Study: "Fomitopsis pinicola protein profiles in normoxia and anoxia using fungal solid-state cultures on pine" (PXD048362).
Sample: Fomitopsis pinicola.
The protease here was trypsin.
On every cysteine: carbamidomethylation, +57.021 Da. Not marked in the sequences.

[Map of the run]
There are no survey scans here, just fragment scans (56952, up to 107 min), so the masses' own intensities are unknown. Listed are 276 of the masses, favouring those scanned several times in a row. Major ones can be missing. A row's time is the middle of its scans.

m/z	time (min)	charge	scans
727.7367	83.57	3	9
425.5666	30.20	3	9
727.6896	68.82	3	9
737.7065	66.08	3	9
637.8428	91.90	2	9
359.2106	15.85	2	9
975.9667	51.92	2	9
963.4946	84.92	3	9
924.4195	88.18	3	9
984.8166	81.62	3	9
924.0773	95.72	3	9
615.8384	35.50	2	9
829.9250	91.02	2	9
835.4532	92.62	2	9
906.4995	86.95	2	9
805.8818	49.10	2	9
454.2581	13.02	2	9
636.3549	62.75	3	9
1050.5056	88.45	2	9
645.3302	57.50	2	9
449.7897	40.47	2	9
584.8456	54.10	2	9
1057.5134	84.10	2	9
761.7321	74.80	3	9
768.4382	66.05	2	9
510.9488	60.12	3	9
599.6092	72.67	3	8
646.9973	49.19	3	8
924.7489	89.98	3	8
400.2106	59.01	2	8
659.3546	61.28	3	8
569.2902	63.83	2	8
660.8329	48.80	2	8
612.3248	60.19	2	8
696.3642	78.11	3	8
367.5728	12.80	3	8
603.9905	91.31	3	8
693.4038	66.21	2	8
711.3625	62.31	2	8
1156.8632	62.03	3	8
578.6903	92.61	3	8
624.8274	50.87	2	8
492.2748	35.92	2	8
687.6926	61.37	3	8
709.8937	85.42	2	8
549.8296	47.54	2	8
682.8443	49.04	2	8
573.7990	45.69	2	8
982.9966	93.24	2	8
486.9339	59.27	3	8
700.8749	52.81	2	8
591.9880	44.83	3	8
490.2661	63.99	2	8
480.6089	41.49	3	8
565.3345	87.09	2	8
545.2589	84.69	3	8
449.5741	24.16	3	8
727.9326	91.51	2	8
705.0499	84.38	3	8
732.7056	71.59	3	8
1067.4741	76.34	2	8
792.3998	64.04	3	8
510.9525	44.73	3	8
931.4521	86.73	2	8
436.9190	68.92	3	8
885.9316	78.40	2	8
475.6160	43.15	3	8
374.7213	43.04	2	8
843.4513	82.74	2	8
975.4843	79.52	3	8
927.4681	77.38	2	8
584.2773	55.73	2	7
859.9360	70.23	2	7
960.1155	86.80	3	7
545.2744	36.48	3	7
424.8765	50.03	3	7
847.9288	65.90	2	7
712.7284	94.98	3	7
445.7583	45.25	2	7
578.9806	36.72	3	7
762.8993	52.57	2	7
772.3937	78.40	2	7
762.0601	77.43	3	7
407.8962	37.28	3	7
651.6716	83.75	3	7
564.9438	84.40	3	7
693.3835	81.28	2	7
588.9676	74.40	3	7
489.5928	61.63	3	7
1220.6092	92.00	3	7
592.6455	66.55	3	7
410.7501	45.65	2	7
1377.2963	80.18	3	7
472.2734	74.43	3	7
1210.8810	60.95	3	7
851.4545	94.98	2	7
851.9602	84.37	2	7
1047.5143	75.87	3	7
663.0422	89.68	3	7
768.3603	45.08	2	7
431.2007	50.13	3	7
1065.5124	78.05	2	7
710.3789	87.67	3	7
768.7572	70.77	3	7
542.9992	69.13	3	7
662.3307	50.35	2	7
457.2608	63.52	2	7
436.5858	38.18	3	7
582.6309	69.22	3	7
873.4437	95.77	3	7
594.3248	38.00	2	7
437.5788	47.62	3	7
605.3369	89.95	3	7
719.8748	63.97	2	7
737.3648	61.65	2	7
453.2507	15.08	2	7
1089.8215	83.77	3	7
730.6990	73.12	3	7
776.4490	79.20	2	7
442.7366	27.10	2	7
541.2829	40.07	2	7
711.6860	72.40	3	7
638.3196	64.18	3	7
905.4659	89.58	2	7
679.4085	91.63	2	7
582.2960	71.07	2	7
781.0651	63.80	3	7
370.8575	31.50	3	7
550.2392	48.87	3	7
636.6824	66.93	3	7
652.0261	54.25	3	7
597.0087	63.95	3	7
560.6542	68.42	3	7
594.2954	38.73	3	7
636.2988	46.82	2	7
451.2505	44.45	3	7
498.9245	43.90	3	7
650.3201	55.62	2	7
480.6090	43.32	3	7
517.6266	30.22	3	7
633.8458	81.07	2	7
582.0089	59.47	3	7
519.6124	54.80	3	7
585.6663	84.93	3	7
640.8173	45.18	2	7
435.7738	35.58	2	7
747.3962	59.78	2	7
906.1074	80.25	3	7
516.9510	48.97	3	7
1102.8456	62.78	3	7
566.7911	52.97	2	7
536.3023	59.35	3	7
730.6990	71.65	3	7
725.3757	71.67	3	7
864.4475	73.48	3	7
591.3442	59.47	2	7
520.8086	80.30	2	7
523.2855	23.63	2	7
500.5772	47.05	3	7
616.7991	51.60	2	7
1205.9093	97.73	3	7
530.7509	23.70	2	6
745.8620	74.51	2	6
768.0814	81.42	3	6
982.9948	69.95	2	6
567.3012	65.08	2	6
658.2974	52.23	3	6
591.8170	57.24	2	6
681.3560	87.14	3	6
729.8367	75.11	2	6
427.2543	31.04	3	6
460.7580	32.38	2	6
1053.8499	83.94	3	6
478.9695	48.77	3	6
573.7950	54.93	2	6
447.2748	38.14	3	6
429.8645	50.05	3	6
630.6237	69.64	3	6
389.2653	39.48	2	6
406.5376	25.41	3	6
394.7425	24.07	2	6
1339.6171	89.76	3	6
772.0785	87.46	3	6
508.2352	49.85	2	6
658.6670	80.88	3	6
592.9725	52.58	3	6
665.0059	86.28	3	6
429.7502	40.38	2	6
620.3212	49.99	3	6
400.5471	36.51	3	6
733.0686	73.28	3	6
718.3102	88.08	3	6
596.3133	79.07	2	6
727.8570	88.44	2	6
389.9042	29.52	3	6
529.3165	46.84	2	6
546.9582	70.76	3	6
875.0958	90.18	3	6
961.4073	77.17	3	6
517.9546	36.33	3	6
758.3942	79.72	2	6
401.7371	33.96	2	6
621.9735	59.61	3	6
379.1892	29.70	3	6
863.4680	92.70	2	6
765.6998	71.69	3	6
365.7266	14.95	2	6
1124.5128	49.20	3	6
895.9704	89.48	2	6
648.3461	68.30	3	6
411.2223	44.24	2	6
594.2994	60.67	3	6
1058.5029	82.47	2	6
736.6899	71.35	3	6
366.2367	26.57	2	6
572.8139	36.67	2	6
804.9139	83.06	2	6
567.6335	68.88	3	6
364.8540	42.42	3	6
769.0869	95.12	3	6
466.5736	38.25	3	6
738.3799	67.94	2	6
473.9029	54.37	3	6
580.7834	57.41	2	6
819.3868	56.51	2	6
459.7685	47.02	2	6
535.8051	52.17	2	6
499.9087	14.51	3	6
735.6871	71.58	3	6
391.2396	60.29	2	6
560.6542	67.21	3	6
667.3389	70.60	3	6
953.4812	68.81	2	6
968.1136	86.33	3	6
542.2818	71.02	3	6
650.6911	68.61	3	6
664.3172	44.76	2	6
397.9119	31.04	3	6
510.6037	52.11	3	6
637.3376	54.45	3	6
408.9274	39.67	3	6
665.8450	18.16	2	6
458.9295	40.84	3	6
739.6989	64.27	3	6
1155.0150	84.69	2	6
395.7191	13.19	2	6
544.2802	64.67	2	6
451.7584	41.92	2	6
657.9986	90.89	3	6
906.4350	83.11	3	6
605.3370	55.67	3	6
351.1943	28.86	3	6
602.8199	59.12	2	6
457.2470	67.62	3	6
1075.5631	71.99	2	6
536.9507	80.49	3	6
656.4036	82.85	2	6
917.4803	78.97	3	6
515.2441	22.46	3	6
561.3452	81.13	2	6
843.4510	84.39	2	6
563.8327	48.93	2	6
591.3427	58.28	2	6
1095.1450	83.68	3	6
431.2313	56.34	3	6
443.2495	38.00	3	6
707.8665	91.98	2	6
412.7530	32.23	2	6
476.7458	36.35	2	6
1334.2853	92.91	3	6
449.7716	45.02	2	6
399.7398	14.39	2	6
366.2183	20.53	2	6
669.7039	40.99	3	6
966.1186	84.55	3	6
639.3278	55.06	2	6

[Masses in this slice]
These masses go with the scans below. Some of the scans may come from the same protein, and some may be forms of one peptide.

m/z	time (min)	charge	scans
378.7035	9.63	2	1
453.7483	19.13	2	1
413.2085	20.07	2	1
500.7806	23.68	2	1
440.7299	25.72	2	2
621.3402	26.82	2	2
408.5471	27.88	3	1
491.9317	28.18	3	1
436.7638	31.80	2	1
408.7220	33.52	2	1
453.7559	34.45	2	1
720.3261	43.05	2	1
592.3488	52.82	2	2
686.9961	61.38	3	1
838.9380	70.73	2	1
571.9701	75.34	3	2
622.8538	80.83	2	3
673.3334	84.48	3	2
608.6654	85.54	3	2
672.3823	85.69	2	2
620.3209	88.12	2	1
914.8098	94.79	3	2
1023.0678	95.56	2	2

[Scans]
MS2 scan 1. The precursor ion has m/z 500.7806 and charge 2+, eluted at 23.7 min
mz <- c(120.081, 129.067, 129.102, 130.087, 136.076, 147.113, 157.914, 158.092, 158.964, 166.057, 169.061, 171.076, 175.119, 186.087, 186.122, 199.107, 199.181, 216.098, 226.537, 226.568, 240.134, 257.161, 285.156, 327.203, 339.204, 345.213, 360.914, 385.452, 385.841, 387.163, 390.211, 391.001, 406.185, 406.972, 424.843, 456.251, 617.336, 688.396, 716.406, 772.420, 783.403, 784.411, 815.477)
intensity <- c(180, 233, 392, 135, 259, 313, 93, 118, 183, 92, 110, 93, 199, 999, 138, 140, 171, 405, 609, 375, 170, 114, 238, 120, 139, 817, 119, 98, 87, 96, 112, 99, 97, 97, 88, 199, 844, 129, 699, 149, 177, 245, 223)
Interpreted peaks: 158.092 = a2, 169.061 = b2-NH3, 175.119 = y1, 186.087 = b2, 257.161 = a3, 285.156 = b3, 327.203 = int VNL, 390.211 = y3, 456.251 = y8-H2O^2+, 617.336 = y5, 716.406 = y6, 815.477 = y7
Best hit: ANVVNLQSR - 99%

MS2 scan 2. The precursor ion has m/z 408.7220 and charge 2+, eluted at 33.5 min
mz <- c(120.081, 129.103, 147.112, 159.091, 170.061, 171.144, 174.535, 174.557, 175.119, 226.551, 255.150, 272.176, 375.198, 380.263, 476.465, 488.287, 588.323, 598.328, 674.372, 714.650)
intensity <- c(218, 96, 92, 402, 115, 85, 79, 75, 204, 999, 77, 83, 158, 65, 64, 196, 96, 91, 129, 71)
Interpreted peaks: 159.091 = W immonium, 175.119 = y1, 375.198 = y3, 488.287 = y4, 674.372 = y5
Best hit: AAWLAER - 98%

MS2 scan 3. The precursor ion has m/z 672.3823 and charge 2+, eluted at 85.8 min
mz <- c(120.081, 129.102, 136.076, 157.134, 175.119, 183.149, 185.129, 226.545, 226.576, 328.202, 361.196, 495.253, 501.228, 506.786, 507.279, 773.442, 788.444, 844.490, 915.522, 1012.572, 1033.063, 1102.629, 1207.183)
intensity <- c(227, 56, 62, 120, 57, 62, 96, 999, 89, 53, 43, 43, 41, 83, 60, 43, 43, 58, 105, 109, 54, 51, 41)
Interpreted peaks: 120.081 = F immonium, 129.102 = y1-H2O, 157.134 = a2, 185.129 = b2, 506.786 = y10^2+, 773.442 = y7, 844.490 = y8, 915.522 = y9, 1012.572 = y10
Best hit: AIFPAAIDGDLLK - 90%

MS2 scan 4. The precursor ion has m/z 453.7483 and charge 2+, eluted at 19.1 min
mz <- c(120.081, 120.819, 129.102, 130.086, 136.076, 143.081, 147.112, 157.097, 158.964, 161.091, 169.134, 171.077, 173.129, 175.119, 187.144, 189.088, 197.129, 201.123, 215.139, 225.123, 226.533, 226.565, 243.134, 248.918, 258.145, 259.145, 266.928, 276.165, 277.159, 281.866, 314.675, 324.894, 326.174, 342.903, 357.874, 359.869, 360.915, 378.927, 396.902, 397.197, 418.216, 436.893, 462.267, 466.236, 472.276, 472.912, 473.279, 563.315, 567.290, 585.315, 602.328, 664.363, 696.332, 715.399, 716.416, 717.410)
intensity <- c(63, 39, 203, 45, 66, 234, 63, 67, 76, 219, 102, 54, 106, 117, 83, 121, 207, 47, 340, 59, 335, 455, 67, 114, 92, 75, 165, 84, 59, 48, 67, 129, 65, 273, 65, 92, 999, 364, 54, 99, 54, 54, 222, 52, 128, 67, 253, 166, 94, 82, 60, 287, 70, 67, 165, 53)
Interpreted peaks: 175.119 = y1, 215.139 = a2, 225.123 = b2-H2O, 243.134 = b2, 276.165 = y2, 326.174 = b3-H2O, 462.267 = y4, 563.315 = y5, 664.363 = y6
Best hit: ELTTSVTR - 98%

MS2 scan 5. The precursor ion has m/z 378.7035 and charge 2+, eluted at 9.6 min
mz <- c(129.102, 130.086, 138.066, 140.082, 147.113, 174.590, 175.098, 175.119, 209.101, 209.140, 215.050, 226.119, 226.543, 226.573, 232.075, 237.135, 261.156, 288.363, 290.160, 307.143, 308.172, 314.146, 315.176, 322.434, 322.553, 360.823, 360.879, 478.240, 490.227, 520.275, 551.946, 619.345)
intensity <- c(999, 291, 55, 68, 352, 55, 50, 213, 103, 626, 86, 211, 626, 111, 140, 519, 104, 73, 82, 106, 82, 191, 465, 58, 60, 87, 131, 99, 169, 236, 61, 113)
Interpreted peaks: 129.102 = y1-H2O, 130.086 = y1-NH3, 147.113 = y1, 209.140 = a2, 237.135 = b2, 261.156 = y2, 290.160 = b3-H2O, 308.172 = b3, 478.240 = b5-H2O, 520.275 = y5, 619.345 = y6
Best hit: HVASTNK - 99%

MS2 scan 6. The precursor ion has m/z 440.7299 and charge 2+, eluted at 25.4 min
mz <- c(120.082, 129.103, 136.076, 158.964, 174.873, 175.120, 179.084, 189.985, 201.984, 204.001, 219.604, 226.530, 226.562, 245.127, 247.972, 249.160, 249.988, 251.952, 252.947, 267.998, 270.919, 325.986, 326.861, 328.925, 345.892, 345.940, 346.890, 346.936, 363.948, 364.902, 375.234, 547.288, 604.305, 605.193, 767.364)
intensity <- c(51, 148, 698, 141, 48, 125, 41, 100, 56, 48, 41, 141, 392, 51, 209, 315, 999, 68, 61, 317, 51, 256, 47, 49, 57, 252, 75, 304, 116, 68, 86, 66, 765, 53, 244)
Interpreted peaks: 136.076 = Y immonium, 175.120 = y1, 245.127 = y2-NH3, 249.160 = a2, 375.234 = y3, 547.288 = y5, 604.305 = y6, 767.364 = y7
Best hit: LYGGDLSR - 99%

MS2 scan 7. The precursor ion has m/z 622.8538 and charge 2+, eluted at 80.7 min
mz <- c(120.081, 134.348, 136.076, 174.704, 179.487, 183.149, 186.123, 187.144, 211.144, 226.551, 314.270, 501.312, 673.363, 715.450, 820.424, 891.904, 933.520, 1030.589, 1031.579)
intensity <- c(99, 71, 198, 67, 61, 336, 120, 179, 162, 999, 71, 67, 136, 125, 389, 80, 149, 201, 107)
Interpreted peaks: 120.081 = F immonium, 187.144 = a2, 501.312 = y4, 673.363 = y6, 820.424 = y7, 933.520 = y8
Best hit: TLPLFGDINVR - 90%

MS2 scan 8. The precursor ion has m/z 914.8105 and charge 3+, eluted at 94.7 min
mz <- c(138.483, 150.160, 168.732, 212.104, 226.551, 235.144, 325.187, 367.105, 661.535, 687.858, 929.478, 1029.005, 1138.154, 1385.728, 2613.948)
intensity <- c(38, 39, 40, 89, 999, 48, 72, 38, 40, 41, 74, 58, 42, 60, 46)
Interpreted peaks: 235.144 = a2, 929.478 = y15^2+, 1029.005 = y17^2+, 1385.728 = y11
Best hit: YVPNLVAQPFEVSKDYVQLVYDR - 60%

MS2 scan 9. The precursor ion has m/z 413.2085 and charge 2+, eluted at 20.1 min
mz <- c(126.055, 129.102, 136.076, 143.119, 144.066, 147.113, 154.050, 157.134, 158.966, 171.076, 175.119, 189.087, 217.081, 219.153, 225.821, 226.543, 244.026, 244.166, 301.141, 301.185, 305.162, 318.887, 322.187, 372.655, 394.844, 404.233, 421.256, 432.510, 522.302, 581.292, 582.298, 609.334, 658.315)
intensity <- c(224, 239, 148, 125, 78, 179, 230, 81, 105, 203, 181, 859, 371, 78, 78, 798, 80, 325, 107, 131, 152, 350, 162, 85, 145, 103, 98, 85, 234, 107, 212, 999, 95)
Interpreted peaks: 175.119 = y1, 189.087 = a2, 217.081 = b2, 305.162 = y2-NH3, 322.187 = y2, 404.233 = y3-NH3, 421.256 = y3, 522.302 = y4, 609.334 = y5
Best hit: SESTVFR - 90%

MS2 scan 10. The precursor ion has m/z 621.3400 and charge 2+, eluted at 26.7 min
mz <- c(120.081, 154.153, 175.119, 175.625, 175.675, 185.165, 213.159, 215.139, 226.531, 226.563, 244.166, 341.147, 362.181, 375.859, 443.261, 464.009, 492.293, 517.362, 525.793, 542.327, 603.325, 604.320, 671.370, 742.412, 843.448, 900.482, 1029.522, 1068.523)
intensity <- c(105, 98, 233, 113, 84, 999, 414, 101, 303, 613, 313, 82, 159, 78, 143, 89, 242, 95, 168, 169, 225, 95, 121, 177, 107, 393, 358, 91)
Interpreted peaks: 185.165 = a2, 213.159 = b2, 244.166 = y2, 443.261 = y4, 542.327 = y5, 671.370 = y6, 742.412 = y7, 843.448 = y8, 900.482 = y9, 1029.522 = y10
Best hit: VLEGTAEVAQPK - 99%

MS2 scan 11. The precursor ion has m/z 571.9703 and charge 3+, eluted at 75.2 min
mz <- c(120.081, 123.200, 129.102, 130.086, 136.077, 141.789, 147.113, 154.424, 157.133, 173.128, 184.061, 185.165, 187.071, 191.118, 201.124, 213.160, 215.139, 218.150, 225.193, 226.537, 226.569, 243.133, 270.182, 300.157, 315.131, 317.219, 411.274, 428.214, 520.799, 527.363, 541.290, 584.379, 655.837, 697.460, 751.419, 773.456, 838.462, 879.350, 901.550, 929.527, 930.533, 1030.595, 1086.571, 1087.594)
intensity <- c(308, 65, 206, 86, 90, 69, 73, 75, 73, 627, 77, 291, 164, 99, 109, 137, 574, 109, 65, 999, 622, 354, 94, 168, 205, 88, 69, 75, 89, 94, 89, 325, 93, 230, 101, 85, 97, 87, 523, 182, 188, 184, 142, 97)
Interpreted peaks: 120.081 = F immonium, 129.102 = y1-H2O, 130.086 = y1-NH3, 147.113 = y1, 173.128 = a2, 201.124 = b2, 218.150 = y2, 315.131 = int GEQ, 428.214 = int LGEQ, 541.290 = y4, 655.837 = b12^2+, 751.419 = y6, 838.462 = y7, 1086.571 = y9
Best hit: SLGEQIFTSPLHWAK - 99%
Probable second peptide in the scan: LEGFLGPLVAK, charge 2, m/z 572.34; its peaks: 243.133 = b2, 300.157 = b3, 317.219 = y3, 584.379 = y6, 697.460 = y7, 901.550 = y9, 1030.595 = y10

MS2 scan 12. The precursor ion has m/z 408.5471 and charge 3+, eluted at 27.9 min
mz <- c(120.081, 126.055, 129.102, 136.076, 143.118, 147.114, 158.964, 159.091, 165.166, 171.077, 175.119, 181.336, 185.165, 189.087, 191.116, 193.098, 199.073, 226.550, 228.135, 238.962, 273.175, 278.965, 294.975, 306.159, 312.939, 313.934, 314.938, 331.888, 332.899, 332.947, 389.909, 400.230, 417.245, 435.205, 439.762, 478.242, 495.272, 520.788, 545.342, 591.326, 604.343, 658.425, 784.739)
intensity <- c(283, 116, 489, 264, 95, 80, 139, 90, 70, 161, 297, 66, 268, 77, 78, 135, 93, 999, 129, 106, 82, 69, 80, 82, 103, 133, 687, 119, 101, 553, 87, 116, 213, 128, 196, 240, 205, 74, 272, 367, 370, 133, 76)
Interpreted peaks: 136.076 = Y immonium, 175.119 = y1, 189.087 = a2, 199.073 = b2-H2O, 273.175 = y4^2+, 417.245 = y3, 439.762 = y7^2+, 495.272 = y8-H2O^2+, 545.342 = y4, 658.425 = y5
Best hit: ESEGYIKLER - 99%

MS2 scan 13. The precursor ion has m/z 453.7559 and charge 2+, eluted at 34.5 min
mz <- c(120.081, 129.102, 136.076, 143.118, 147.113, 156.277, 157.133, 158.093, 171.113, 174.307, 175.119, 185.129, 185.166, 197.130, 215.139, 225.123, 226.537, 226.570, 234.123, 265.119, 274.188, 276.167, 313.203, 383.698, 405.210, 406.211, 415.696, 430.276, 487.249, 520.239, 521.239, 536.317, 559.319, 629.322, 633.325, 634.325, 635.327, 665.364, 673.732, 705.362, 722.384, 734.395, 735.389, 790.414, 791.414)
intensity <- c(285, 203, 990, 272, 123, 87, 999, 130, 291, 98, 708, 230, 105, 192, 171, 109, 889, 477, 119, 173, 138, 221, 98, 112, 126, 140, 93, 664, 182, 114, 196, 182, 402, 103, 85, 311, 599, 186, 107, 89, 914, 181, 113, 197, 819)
Interpreted peaks: 136.076 = Y immonium, 157.133 = a2, 158.093 = y1-NH3, 175.119 = y1, 185.129 = b2, 274.188 = y2, 430.276 = y4, 559.319 = y5, 633.325 = b6, 705.362 = y6-NH3, 722.384 = y6
Best hit: ALYEGVVR - 99%

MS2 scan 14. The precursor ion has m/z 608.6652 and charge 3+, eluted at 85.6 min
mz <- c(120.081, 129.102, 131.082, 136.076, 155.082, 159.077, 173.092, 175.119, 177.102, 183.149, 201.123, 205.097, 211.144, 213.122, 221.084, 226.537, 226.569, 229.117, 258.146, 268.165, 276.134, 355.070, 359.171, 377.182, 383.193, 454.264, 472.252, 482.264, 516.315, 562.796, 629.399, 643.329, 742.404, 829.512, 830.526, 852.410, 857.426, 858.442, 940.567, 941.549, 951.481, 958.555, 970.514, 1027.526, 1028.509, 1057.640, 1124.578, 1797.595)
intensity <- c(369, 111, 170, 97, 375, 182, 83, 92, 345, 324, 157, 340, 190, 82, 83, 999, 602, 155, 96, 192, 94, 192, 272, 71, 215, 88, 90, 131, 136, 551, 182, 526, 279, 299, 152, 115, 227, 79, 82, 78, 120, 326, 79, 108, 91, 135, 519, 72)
Interpreted peaks: 120.081 = F immonium, 175.119 = y1, 177.102 = a2, 205.097 = b2, 268.165 = int LPG, 276.134 = b3, 359.171 = b4-H2O, 377.182 = b4, 383.193 = int PGID, 472.252 = b5-H2O, 482.264 = int PGIDV, 562.796 = y10^2+, 643.329 = y5, 742.404 = y6, 857.426 = y7, 970.514 = y8, 1027.526 = y9, 1124.578 = y10
Best hit: GFATIPLPGIDVPFHSR - 99%
Probable second peptide in the scan: SAVESLLEIVR, charge 2, m/z 608.35; its peaks: 159.077 = b2, 258.146 = b3, 516.315 = y4, 629.399 = y5, 829.512 = y7, 958.555 = y8

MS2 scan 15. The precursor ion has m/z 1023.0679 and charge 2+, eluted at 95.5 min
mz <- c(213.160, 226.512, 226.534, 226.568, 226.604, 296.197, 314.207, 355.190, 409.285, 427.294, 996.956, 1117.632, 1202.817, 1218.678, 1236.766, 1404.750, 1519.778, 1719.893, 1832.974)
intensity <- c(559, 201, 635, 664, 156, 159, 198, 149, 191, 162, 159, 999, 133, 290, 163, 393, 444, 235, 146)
Interpreted peaks: 213.160 = b2, 296.197 = int VLT-H2O, 314.207 = int VLT, 409.285 = b4-H2O, 427.294 = b4, 1117.632 = y11, 1218.678 = y12, 1404.750 = y14, 1519.778 = y15, 1719.893 = y17, 1832.974 = y18
Best hit: IVLTVDGETPLSVALYGAAR - 90%

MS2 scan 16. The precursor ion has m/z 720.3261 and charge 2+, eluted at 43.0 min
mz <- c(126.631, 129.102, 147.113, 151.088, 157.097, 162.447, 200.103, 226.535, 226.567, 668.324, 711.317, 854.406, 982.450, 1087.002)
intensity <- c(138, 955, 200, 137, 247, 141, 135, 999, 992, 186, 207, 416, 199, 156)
Interpreted peaks: 129.102 = a2, 147.113 = y1, 157.097 = b2, 200.103 = int AQ, 668.324 = y6, 711.317 = prec-H2O^2+, 854.406 = y7, 982.450 = y8
Best hit: GVDDAQWEGTYAK - 90%

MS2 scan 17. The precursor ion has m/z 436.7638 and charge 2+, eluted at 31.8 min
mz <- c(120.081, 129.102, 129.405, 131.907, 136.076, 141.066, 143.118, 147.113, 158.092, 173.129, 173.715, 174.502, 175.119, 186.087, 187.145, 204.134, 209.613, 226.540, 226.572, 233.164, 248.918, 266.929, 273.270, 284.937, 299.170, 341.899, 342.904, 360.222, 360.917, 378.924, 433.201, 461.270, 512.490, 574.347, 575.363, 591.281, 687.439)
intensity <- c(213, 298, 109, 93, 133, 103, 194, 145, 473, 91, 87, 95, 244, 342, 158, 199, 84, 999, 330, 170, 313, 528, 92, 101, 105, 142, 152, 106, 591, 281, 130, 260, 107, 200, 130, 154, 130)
Interpreted peaks: 129.102 = y1-H2O, 147.113 = y1, 158.092 = a2, 186.087 = b2, 204.134 = y2, 299.170 = b3, 360.222 = y4, 461.270 = y5, 574.347 = y6, 687.439 = y7
Best hit: NALLTGVGK - 99%

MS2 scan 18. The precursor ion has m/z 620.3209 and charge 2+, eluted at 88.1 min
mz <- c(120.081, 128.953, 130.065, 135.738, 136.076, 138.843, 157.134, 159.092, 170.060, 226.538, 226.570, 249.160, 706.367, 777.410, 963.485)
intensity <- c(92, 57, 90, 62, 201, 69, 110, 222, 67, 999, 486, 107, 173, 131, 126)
Interpreted peaks: 120.081 = F immonium, 136.076 = Y immonium, 159.092 = W immonium, 249.160 = a2, 706.367 = y6, 777.410 = y7, 963.485 = y8
Best hit: YLWAGVMPFR - 90%

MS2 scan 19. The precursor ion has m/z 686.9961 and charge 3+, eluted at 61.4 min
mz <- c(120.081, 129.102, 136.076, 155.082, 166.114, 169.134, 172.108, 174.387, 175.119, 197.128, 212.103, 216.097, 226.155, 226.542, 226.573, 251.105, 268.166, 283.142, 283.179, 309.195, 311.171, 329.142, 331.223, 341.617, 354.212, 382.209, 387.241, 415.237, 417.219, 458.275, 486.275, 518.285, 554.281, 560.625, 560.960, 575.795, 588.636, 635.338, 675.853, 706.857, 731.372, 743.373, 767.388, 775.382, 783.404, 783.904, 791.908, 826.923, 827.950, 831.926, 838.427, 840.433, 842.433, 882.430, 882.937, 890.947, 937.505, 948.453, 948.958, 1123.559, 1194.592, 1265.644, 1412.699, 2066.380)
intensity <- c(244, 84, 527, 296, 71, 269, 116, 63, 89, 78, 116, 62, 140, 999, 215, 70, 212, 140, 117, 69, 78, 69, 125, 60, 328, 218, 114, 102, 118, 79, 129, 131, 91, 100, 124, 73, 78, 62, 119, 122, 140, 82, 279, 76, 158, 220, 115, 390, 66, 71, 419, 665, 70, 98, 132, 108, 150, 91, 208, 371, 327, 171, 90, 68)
Interpreted peaks: 120.081 = F immonium, 136.076 = Y immonium, 166.114 = y2^2+, 175.119 = y1, 251.105 = a2, 331.223 = y2, 518.285 = y8^2+, 575.795 = y9^2+, 675.853 = y11^2+, 731.372 = y12-NH3^2+, 783.404 = y13^2+, 783.904 = y13^2+ isotope, 826.923 = y14^2+, 882.430 = y15-NH3^2+, 882.937 = y15-NH3^2+ isotope, 890.947 = y15^2+, 948.453 = y16^2+
Best hit: YDQSSQSIDVTLFEDRR - 99%
Probable second peptide in the scan: AGGPVPGLFAAGEVAGGVHGANR, charge 3, m/z 687.69; its peaks: 283.142 = b4, 382.209 = b5, 417.219 = y4, 554.281 = y5, 767.388 = y8, 838.427 = y9, 937.505 = y10, 1123.559 = y12, 1265.644 = y14, 1412.699 = y15

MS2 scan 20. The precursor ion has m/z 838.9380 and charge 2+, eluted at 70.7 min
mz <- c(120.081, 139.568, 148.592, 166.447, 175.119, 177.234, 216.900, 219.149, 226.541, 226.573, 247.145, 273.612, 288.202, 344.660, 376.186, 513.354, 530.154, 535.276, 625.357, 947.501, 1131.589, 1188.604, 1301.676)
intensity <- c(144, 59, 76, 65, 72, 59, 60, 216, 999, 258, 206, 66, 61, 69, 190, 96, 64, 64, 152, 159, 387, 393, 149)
Interpreted peaks: 120.081 = F immonium, 175.119 = y1, 219.149 = a2, 247.145 = b2, 376.186 = b3, 535.276 = y5, 947.501 = y9, 1131.589 = y11, 1188.604 = y12, 1301.676 = y13
Best hit: FVEIGPSPTLTGMATR - 90%

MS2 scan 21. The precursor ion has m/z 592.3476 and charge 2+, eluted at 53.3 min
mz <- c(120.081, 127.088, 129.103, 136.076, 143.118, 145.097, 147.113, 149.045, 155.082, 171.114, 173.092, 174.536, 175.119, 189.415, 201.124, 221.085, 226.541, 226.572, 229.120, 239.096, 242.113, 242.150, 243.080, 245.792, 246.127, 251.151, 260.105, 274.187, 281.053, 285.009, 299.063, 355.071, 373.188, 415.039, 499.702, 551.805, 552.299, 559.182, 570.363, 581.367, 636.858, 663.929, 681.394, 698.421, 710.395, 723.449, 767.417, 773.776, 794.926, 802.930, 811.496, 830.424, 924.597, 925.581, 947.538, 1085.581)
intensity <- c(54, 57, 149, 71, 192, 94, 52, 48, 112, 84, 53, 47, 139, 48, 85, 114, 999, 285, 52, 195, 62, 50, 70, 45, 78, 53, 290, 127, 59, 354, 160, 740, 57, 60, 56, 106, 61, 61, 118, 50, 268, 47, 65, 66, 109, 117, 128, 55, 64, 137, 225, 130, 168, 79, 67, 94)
Interpreted peaks: 129.103 = y1-H2O, 147.113 = y1, 260.105 = b2, 373.188 = b3, 570.363 = y6, 681.394 = y7-NH3, 698.421 = y7, 811.496 = y8, 924.597 = y9
Best hit: VCILQGPVAVK - 90%

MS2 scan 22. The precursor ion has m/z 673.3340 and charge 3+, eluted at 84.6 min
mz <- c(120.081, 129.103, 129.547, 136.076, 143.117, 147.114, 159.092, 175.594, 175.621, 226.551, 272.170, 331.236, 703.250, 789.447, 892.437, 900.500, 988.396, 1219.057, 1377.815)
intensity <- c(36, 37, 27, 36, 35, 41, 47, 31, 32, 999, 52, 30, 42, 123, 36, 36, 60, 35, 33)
Interpreted peaks: 120.081 = F immonium, 129.103 = y1-H2O, 136.076 = Y immonium, 147.114 = y1, 331.236 = y3, 789.447 = y7, 900.500 = y8-NH3, 988.396 = b9
Best hit: EHGDTYLDGIQPVFDALK - 60%

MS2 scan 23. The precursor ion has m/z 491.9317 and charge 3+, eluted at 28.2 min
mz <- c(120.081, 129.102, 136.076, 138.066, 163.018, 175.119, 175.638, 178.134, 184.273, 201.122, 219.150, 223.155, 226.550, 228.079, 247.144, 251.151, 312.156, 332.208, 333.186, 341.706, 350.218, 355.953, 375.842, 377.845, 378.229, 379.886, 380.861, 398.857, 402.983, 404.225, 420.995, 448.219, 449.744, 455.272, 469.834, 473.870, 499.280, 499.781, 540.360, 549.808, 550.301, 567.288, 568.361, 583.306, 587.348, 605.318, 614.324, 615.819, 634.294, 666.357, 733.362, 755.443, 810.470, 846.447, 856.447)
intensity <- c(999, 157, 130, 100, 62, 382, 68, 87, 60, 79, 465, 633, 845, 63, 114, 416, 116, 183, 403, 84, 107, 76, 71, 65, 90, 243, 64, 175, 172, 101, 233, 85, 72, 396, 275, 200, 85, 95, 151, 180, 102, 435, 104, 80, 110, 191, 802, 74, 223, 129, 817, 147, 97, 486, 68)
Interpreted peaks: 120.081 = F immonium, 175.119 = y1, 219.150 = a2, 247.144 = b2, 449.744 = y8^2+, 499.280 = y9^2+, 499.781 = y9^2+ isotope, 549.808 = y10^2+, 605.318 = y11-H2O^2+, 614.324 = y11^2+, 856.447 = b8-H2O
Best hit: FVETVVAQGRPDR - 90%
Probable second peptide in the scan: HLVWDTGR, charge 2, m/z 492.26; its peaks: 251.151 = b2, 333.186 = y3, 350.218 = b3, 634.294 = y5, 733.362 = y6, 846.447 = y7

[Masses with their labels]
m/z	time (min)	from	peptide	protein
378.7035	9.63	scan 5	HVASTNK	Fatty acid synthase subunit alpha (S8EEG1)
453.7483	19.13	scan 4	ELTTSVTR	Fatty acid synthase subunit alpha (S8EEG1)
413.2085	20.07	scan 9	SESTVFR	Fatty acid synthase subunit alpha (S8EEG1)
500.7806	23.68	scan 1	ANVVNLQSR	Fatty acid synthase subunit alpha (S8EEG1)
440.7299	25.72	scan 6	LYGGDLSR	Fatty acid synthase subunit alpha (S8EEG1)
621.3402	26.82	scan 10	VLEGTAEVAQPK	Fatty acid synthase subunit alpha (S8EEG1)
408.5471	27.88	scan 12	ESEGYIKLER	Fatty acid synthase subunit alpha (S8EEG1)
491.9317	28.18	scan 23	FVETVVAQGRPDR	Fatty acid synthase subunit alpha (S8EEG1)
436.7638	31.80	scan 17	NALLTGVGK	Fatty acid synthase subunit alpha (S8EEG1)
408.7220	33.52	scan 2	AAWLAER	Fatty acid synthase subunit alpha (S8EEG1)
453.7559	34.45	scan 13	ALYEGVVR	Fatty acid synthase subunit alpha (S8EEG1)
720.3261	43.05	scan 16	GVDDAQWEGTYAK	Fatty acid synthase subunit alpha (S8EEG1)
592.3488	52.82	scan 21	VCILQGPVAVK	Fatty acid synthase subunit alpha (S8EEG1)
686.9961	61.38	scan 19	YDQSSQSIDVTLFEDRR	Fatty acid synthase subunit alpha (S8EEG1)
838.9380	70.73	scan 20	FVEIGPSPTLTGMATR	Fatty acid synthase subunit alpha (S8EEG1)
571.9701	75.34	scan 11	SLGEQIFTSPLHWAK	Fatty acid synthase subunit alpha (S8EEG1)
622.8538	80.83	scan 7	TLPLFGDINVR	Fatty acid synthase subunit alpha (S8EEG1)
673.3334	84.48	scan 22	EHGDTYLDGIQPVFDALK (uncertain)	Fatty acid synthase subunit alpha (S8EEG1), if the peptide is right
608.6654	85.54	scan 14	GFATIPLPGIDVPFHSR	Fatty acid synthase subunit alpha (S8EEG1)
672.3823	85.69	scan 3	AIFPAAIDGDLLK	Fatty acid synthase subunit alpha (S8EEG1)
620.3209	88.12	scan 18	YLWAGVMPFR	Fatty acid synthase subunit alpha (S8EEG1)
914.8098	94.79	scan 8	YVPNLVAQPFEVSKDYVQLVYDR (uncertain)	Fatty acid synthase subunit alpha (S8EEG1), if the peptide is right
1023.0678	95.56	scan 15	IVLTVDGETPLSVALYGAAR	Fatty acid synthase subunit alpha (S8EEG1)

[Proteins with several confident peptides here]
- Scans 1, 2, 3, 4, 5, 6, 7, 9, 10, 11, 12, 13, 14, 15, 16, 17, 18, 19, 20, 21 and 23: 21 peptides of Fatty acid synthase subunit alpha (FOMPIDRAFT_96274, S8EEG1, Fomitopsis schrenkii). These scans cover residues 351-357, 469-491, 822-834, 877-883, 1052-1062, 1090-1097, 1188-1207, 1223-1239, 1347-1359, 1554-1560, 1607-1619, 1665-1676, 1764-1774, 1972-2008, 2113-2128, 2428-2436, 2633-2640 and 2721-2729 of its 3919 residues. Scans 8 and 22 may belong here too.